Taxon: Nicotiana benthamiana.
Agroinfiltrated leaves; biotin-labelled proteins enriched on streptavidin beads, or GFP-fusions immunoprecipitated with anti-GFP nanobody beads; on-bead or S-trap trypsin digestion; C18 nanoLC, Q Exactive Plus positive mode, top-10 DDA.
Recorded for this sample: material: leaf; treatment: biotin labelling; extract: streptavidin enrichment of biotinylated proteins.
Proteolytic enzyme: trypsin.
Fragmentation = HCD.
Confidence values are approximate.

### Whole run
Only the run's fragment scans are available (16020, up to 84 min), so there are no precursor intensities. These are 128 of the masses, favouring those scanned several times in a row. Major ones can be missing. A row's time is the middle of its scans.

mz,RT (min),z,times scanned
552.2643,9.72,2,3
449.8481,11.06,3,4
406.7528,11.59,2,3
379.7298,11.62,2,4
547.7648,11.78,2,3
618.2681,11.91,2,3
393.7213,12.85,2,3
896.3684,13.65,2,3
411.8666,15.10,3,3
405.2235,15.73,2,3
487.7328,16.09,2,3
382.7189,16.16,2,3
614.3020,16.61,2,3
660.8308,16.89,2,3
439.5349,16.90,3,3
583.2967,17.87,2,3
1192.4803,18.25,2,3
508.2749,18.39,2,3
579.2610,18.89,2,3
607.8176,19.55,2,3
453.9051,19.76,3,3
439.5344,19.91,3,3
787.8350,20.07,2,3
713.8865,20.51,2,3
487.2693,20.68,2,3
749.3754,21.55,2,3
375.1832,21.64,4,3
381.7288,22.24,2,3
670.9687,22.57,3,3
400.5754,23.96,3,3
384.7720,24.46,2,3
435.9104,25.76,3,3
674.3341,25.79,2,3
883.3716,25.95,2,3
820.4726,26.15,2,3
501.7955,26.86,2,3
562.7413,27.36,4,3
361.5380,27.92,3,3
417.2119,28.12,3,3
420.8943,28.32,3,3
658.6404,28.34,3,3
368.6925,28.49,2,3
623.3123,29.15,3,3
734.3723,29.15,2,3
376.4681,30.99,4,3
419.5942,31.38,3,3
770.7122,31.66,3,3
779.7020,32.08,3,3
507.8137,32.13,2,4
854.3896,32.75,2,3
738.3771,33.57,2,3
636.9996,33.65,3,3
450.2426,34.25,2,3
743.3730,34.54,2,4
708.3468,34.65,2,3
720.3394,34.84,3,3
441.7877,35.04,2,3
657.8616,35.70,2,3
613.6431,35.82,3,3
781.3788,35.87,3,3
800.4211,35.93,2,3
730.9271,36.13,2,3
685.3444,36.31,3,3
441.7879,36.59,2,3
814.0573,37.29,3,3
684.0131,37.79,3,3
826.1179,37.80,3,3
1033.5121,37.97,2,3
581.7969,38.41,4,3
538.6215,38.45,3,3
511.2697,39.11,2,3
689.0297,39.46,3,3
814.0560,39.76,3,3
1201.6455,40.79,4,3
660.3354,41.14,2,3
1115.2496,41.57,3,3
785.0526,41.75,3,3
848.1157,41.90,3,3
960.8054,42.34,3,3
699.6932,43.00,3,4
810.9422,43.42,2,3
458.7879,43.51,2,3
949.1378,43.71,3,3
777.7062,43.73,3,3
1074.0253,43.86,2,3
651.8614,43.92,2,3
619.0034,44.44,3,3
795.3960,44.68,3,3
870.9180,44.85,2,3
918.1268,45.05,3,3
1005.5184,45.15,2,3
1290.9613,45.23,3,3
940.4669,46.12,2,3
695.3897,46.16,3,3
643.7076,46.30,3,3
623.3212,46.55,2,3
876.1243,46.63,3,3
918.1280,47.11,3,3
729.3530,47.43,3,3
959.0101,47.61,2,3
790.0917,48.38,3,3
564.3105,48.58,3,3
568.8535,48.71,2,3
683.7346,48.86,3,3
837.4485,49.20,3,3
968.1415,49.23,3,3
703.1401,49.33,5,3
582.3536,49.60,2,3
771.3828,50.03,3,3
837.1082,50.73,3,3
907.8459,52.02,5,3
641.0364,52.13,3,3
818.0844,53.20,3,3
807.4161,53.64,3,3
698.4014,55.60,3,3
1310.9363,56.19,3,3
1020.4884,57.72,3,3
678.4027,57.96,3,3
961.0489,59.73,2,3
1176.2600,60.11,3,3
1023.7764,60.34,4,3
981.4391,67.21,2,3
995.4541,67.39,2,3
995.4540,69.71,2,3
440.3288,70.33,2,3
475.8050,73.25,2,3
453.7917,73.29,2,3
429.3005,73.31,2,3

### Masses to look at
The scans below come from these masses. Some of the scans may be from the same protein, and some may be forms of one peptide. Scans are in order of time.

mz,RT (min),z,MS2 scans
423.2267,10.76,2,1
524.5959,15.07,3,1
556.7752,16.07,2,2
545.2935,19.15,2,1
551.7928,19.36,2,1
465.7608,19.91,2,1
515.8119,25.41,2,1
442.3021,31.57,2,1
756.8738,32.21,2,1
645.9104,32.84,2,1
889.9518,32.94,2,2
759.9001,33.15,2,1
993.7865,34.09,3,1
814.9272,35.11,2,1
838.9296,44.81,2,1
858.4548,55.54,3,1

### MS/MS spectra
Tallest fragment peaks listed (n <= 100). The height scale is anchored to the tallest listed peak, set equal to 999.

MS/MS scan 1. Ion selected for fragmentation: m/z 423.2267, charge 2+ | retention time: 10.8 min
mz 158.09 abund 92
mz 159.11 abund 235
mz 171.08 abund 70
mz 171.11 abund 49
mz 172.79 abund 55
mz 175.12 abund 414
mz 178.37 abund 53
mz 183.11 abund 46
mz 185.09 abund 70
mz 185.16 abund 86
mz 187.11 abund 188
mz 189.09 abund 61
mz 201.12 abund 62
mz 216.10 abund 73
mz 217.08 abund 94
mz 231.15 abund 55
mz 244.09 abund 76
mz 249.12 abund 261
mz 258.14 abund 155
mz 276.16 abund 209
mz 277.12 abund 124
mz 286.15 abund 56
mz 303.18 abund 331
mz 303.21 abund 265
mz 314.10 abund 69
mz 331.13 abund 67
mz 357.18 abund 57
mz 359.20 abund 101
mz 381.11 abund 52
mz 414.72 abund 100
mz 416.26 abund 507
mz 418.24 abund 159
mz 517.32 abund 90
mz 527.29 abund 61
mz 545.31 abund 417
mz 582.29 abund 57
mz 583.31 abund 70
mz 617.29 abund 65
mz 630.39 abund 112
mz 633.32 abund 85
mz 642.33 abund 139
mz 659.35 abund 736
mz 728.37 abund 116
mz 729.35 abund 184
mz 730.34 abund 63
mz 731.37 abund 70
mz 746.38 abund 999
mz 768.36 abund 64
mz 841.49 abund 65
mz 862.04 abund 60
Best hit: VSNELGAR
Estimated probability: 0.99
Assignments:
ion	m/z
y1 +R	175.12
y3 +GA	303.18
y4 +L	416.26
y5 +E	545.31
y6 +N	659.35
y7 +S	746.38
b2 +VS	187.11
y1-17	158.09
y3-17	286.15
y5-18	527.29
y6-17	642.33
y7-18	728.37
y7-17	729.35
b6-18	582.29
a2	159.11
internal-LG	171.11
internal-NE-28	216.10
internal-NE	244.09
internal-SNE	331.13
internal-NEL	357.18

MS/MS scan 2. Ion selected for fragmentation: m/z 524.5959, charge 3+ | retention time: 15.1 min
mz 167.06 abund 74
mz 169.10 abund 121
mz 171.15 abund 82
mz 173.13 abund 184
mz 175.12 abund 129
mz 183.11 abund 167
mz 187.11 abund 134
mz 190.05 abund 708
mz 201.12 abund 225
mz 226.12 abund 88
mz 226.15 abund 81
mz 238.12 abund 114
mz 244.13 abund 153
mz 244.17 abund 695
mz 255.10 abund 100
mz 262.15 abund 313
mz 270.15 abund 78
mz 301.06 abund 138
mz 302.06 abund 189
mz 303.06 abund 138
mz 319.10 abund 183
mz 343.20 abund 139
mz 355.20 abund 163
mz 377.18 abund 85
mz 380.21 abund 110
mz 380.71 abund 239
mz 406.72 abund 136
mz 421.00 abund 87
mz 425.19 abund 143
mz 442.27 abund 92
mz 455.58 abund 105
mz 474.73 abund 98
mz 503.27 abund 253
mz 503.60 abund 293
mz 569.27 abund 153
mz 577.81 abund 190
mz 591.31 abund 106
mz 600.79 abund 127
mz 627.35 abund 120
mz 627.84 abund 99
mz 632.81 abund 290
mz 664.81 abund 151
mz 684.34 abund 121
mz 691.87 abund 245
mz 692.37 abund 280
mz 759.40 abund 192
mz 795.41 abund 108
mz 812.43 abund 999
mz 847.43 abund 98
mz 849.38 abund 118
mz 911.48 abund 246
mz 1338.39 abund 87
Best hit: (ac)-M(ox)EVDKVPARDEPK
Estimated probability: 0.99
Assignments:
ion	m/z
y2 +PK	244.17
y3^2 +E	187.11
y7	812.43
y7^2	406.72
y10^2 +DKV	577.81
y11^2 +V	627.35
y12^2 +E	691.87
b1 +(ac)-M(ox)	190.05
b2 +E	319.10
b11^2	664.81
y2-18	226.15
y3-18	355.20
b2-64	255.10
p-64^3	503.27
internal-PA	169.10
internal-DK	244.13
internal-VDK	343.20
internal-VDKV	442.27
internal-PARDE	569.27
p-64^3 isotope	503.60
y12^2 isotope	692.37

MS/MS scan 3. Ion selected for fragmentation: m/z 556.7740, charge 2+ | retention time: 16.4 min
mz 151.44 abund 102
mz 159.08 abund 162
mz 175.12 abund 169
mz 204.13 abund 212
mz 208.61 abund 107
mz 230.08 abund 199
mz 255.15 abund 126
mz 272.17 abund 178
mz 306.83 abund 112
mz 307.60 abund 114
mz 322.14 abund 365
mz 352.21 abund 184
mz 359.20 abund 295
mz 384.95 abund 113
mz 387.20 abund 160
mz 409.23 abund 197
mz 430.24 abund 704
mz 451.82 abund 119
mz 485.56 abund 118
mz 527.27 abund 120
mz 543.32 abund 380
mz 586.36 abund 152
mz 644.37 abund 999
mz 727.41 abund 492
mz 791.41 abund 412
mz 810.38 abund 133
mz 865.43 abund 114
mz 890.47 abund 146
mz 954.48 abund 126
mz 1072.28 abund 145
Best hit: TGYM(ox)TLASPR
Estimated probability: 0.99
Assignments:
ion	m/z
y1 +R	175.12
y2 +P	272.17
y3 +S	359.20
y4 +A	430.24
y5 +L	543.32
y6 +T	644.37
y7 +M(ox)	791.41
y8 +Y	954.48
b2 +TG	159.08
b3 +Y	322.14
y2-17	255.15
y7-64	727.41
y7-18^2	387.20

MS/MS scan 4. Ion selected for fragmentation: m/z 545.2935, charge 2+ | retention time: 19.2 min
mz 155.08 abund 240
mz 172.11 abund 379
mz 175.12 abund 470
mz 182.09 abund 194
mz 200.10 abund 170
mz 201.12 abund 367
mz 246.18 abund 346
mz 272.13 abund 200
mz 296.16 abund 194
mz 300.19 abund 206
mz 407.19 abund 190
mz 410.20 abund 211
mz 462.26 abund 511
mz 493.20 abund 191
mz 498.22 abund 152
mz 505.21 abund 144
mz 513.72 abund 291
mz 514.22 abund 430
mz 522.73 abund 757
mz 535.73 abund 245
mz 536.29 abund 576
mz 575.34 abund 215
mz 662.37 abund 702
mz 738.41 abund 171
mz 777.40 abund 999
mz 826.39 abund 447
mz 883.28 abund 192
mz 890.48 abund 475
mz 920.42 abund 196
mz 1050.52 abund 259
Best hit: QALDSISEVK
Estimated probability: 0.99
Assignments:
ion	m/z
y2 +VK	246.18
y4 +SE	462.26
y5 +I	575.34
y6 +S	662.37
y7 +D	777.40
y8 +L	890.48
b2 +QA	200.10
b2-18	182.09
b3-17	296.16
b4-18	410.20
b5-17	498.22
b8-18	826.39
a2	172.11
p-18^2	536.29
internal-SI	201.12

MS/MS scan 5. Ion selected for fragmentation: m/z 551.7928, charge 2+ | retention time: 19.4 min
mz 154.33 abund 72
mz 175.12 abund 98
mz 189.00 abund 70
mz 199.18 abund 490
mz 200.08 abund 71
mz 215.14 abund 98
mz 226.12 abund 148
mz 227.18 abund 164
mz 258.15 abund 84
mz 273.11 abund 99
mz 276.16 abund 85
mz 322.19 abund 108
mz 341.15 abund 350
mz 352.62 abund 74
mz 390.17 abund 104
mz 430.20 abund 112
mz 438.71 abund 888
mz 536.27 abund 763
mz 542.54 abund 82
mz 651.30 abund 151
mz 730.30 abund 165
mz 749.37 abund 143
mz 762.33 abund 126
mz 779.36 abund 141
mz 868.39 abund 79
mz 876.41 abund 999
Best hit: ILPQDPYEK
Estimated probability: 0.98
Assignments:
ion	m/z
y2 +EK	276.16
y4 +PY	536.27
y5 +D	651.30
y6 +Q	779.36
y7 +P	876.41
y7^2	438.71
b2 +IL	227.18
y2-18	258.15
y6-17	762.33
y7-17^2	430.20
a2	199.18
internal-PQ	226.12
internal-PQD	341.15
internal-PYE	390.17
internal-PQDPYE	730.30

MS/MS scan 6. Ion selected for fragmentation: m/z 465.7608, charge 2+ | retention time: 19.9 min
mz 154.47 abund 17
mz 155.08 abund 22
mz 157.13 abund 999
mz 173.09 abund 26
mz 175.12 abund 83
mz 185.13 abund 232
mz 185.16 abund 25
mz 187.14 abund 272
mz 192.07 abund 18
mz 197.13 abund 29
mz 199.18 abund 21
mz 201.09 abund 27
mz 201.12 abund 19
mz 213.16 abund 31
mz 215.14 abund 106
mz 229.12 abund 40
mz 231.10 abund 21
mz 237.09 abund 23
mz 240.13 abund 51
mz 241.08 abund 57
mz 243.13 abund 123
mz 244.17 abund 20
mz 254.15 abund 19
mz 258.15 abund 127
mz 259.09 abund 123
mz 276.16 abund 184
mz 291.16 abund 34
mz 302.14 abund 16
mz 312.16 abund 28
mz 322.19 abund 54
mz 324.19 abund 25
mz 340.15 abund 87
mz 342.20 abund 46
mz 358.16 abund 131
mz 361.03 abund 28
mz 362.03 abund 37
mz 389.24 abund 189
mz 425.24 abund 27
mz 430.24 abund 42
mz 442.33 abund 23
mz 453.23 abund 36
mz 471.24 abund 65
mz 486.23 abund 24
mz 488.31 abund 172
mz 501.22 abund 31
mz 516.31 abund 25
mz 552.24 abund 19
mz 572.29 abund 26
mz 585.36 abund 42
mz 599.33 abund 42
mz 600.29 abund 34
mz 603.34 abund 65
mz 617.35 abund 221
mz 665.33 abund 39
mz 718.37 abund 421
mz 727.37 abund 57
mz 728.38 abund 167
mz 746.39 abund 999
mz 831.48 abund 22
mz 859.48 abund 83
Best hit: ALEEVLEK
Estimated probability: 0.99
Assignments:
ion	m/z
y2 +EK	276.16
y3 +L	389.24
y4 +V	488.31
y5 +E	617.35
y6 +E	746.39
y7 +L	859.48
y7^2	430.24
b2 +AL	185.13
y2-18	258.15
y5-18	599.33
y6-18	728.38
a2	157.13
internal-VL-28	185.16
internal-EV-28	201.12
internal-VL	213.16
internal-LE-28	215.14
internal-EV	229.12
internal-EE-28	231.10
internal-EE-18	241.08
internal-LE	243.13
internal-EE	259.09
internal-EVL-18	324.19
internal-EEV-18	340.15
internal-EVL	342.20
internal-EEV	358.16
internal-LEEV	471.24

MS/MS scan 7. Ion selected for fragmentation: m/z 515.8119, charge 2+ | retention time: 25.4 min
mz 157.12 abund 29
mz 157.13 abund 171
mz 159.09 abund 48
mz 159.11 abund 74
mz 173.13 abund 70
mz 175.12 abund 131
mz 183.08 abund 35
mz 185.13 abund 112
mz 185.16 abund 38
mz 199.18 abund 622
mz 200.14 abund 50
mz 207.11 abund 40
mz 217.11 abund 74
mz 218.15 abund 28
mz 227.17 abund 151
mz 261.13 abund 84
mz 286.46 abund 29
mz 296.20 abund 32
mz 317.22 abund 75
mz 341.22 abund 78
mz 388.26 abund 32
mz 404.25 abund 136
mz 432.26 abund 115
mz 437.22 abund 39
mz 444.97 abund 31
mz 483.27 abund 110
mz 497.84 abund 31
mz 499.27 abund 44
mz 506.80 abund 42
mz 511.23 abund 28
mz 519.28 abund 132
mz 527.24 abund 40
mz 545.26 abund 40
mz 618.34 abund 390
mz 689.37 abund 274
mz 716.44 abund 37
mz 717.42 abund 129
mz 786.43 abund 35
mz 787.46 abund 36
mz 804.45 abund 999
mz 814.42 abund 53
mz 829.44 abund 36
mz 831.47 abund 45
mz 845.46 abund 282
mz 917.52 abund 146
Best hit: LLSVVDSGIK
Estimated probability: 0.99
Assignments:
ion	m/z
y3 +GIK	317.22
y4 +S	404.25
y5 +D	519.28
y6 +V	618.34
y7 +V	717.42
y8 +S	804.45
y9 +L	917.52
b2 +LL	227.17
y8-18	786.43
b3-18	296.20
a2	199.18
p-18^2	506.80

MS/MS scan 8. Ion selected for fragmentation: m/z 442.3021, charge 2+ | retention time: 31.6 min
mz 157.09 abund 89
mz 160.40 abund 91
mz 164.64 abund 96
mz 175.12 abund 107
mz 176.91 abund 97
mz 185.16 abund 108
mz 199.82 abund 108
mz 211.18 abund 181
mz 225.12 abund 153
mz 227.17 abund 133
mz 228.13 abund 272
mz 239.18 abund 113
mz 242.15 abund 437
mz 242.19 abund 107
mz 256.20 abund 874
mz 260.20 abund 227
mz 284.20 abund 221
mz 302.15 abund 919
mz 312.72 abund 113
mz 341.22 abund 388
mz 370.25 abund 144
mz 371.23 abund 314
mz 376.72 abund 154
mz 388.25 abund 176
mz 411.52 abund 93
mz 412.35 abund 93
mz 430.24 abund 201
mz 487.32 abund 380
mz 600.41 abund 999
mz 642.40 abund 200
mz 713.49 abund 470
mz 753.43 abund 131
Best hit: unassigned

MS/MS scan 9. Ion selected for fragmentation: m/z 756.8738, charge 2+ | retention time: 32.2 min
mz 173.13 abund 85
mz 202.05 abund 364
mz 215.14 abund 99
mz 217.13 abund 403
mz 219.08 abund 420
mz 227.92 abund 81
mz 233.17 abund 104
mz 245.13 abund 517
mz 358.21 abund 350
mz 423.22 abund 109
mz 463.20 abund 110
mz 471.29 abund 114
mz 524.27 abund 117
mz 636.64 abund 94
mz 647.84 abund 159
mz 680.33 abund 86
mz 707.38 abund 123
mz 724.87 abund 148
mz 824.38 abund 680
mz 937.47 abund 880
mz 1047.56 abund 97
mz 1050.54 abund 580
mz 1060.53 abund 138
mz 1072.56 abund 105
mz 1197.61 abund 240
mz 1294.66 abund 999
Best hit: AM(ox)PFIIGNETFEK
Estimated probability: 0.99
Assignments:
ion	m/z
y3 +FEK	423.22
y4 +T	524.27
y7 +GNE	824.38
y8 +I	937.47
y9 +I	1050.54
y10 +F	1197.61
y11 +P	1294.66
y11^2	647.84
b2 +AM(ox)	219.08
b4 +PF	463.20
internal-PF-28	217.13
internal-PF	245.13
internal-PFI	358.21

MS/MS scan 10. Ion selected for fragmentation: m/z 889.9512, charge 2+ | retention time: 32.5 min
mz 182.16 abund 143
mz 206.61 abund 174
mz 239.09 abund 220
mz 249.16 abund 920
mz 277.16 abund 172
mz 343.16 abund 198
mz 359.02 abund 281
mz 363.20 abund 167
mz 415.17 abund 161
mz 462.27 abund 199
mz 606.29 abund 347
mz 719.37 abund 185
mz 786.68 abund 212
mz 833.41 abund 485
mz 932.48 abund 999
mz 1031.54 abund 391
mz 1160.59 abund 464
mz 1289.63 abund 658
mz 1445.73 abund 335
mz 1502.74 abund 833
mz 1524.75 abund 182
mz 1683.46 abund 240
Best hit: YIGGVEEVVNLNETSR
Estimated probability: 0.99
Assignments:
ion	m/z
y3 +TSR	363.20
y5 +NE	606.29
y6 +L	719.37
y7 +N	833.41
y8 +V	932.48
y9 +V	1031.54
y10 +E	1160.59
y11 +E	1289.63
y13 +GV	1445.73
y14 +G	1502.74
b2 +YI	277.16
a2	249.16
internal-GGVE	343.16

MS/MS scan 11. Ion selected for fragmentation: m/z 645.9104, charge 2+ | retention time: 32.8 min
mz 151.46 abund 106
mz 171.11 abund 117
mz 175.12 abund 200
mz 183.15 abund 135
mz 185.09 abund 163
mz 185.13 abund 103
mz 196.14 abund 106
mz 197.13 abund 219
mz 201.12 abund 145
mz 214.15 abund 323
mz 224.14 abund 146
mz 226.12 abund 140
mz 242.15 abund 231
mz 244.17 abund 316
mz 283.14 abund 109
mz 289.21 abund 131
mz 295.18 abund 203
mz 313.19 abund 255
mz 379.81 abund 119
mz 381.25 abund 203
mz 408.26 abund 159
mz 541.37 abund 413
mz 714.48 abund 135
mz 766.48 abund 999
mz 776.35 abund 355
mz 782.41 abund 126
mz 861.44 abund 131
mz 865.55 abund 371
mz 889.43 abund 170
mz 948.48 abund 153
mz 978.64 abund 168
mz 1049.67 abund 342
Best hit: QLAIVPQPILAK
Estimated probability: 0.90
Assignments:
ion	m/z
y5	541.37
y7 +PQ	766.48
y8 +V	865.55
y9 +I	978.64
y10 +A	1049.67
b2 +QL	242.15
b3 +A	313.19
y2-17	201.12
b2-18	224.14
b3-18	295.18
b4-18	408.26
a2	214.15
internal-LA	185.13
internal-VP	197.13
internal-PQ	226.12
internal-AIVP	381.25

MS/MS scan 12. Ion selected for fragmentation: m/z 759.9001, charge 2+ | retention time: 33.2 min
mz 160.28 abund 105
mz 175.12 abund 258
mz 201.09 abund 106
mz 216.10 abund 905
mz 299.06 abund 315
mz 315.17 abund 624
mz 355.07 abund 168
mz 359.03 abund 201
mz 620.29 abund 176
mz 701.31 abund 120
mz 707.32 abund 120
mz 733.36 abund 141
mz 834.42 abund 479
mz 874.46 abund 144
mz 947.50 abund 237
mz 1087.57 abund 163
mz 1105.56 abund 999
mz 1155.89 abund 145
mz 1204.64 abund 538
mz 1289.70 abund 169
Best hit: TNVVGTLTLADVC(cam)R
Estimated probability: 0.99
Assignments:
ion	m/z
y1 +R	175.12
y5	620.29
y6 +L	733.36
y7 +T	834.42
y8 +L	947.50
y10 +GT	1105.56
y11 +V	1204.64
b2 +TN	216.10
b3 +V	315.17
y10-18	1087.57

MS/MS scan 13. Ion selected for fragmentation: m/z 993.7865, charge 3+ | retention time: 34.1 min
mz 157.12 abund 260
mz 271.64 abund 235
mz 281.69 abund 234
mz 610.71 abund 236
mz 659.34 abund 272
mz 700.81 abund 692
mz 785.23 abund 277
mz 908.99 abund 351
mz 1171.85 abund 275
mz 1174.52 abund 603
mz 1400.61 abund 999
Best hit: SVNGM(ox)LGYEGLEVVNPEGGNEDAGAEAQR via the M+1 peak
Estimated probability: 0.50
Could also be: SVN(deam)GM(ox)LGYEGLEVVNPEGGNEDAGAEAQR - 0.05
Assignments (first sequence):
ion	m/z
y12	1174.52
y14 +PE	1400.61
y14^2	700.81

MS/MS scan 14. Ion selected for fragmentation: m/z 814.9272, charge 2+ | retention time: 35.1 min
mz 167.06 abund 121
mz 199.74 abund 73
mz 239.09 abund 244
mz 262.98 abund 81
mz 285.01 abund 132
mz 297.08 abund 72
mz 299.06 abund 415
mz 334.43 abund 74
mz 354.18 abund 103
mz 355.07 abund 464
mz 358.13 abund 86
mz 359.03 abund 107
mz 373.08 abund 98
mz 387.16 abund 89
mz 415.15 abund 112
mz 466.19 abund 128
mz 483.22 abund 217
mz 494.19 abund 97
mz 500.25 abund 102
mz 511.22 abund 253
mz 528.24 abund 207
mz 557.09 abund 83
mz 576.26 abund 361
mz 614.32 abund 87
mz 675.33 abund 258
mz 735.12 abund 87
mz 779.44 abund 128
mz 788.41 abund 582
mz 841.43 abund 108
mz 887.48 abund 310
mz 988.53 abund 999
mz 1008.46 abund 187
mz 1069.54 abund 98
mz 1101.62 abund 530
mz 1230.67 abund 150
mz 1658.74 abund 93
Best hit: IGNNEITVLVNDAEK
Estimated probability: 0.99
Assignments:
ion	m/z
y5	576.26
y6 +V	675.33
y7 +L	788.41
y8 +V	887.48
y9 +T	988.53
y10 +I	1101.62
b5	528.24
b8 +ITV	841.43
b5-17	511.22
a5	500.25
internal-NNE	358.13
internal-GNNE	415.15

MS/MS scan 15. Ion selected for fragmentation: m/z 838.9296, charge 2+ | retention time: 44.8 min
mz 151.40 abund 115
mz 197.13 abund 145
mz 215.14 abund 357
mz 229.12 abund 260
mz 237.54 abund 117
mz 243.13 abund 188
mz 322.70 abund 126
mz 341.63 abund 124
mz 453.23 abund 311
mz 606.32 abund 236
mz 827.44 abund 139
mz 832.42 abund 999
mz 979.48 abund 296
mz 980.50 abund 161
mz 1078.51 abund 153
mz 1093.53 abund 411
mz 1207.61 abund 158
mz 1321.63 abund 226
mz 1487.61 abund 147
Best hit: ELLDINFPEGPFGTK
Estimated probability: 0.90
Assignments:
ion	m/z
y6	606.32
y8 +PE	832.42
y9 +F	979.48
y10 +N	1093.53
y12 +DI	1321.63
b2 +EL	243.13
b4-18	453.23
b7-18	827.44
b11-18	1207.61
a2	215.14
internal-LD	229.12

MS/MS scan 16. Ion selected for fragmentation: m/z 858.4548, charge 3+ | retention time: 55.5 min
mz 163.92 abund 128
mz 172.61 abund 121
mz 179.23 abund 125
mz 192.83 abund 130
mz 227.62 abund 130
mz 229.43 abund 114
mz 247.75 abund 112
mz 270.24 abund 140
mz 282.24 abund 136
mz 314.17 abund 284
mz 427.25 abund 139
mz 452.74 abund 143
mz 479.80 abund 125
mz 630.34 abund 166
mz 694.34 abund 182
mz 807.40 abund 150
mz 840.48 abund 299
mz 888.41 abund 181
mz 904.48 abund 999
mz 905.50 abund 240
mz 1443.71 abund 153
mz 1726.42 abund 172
Best hit: VVDIPNSM(ox)TILDELLPISLEM(ox)AK
Estimated probability: 0.90
Assignments:
ion	m/z
y6	694.34
y8 +PI	904.48
y8^2	452.74
y11^2 +ELL	630.34
b3 +VVD	314.17
b4 +I	427.25
b13	1443.71
y8-64	840.48

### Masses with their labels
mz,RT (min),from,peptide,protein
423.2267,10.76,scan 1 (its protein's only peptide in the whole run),VSNELGAR,Protein DETOXIFICATION (A0A1U7VKD2) (rests on one peptide)
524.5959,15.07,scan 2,(ac)-M(ox)EVDKVPARDEPK,Protein NRT1/ PTR FAMILY 2.11-like (A0A1U7VS15)
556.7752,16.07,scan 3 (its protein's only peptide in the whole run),TGYM(ox)TLASPR,Metal-nicotianamine transporter YSL7 (A0A1S4D4A4) (rests on one peptide)
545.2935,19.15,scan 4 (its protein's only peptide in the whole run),QALDSISEVK,Uncharacterized protein LOC104239662 (A0A1U7XKR8) (rests on one peptide)
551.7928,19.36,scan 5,ILPQDPYEK,Glutathione S-transferase (A0A1U7USP9)
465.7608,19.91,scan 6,ALEEVLEK,Glutathione S-transferase (A0A1U7USP9)
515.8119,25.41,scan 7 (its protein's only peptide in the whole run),LLSVVDSGIK,Protein MON2 homolog isoform X1 (A0A1U7V0V7) (rests on one peptide)
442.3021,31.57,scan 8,unknown,-
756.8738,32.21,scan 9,AM(ox)PFIIGNETFEK,Protein NRT1/ PTR FAMILY 2.11-like (A0A1U7VS15)
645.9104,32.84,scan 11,QLAIVPQPILAK,Uncharacterized protein At3g28850 (A0A1S3XR17)
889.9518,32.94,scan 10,YIGGVEEVVNLNETSR,Uncharacterized protein At3g28850 (A0A1S3XR17)
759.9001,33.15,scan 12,TNVVGTLTLADVC(cam)R,Probable rhamnose biosynthetic enzyme 1 (A0A1U7VN86)
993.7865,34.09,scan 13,SVNGM(ox)LGYEGLEVVNPEGGNEDAGAEAQR via the M+1 peak (uncertain),"Oxysterol-binding protein-related protein 3A (A0A1U7WQY6), if the peptide is right"
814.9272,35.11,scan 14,IGNNEITVLVNDAEK,atpE
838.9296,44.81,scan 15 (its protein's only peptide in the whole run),ELLDINFPEGPFGTK,Cytochrome c oxidase subunit 5b-like (A0A1U7XI30) (rests on one peptide)
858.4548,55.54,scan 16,VVDIPNSM(ox)TILDELLPISLEM(ox)AK,Probable rhamnose biosynthetic enzyme 1 (A0A1U7VN86)

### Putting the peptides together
- Scans 2 and 9: 2 peptides of Protein NRT1/ PTR FAMILY 2.11-like (LOC104216375, A0A1U7VS15, Nicotiana sylvestris). These scans cover residues 1-13 and 19-31 of its 585 residues.
- Scans 5 and 6: 2 peptides of Glutathione S-transferase (LOC104210130, A0A1U7USP9, Nicotiana sylvestris). These scans cover residues 86-94 and 126-133 of its 223 residues.
- Scans 10 and 11: 2 peptides of Uncharacterized protein At3g28850 (LOC107767590, A0A1S3XR17, Nicotiana tabacum). These scans cover residues 53-64 and 311-326 of its 389 residues.
- Scans 12 and 16: 2 peptides of Probable rhamnose biosynthetic enzyme 1 (LOC104217794, A0A1U7VN86, Nicotiana sylvestris). These scans cover residues 87-100 and 188-210 of its 298 residues.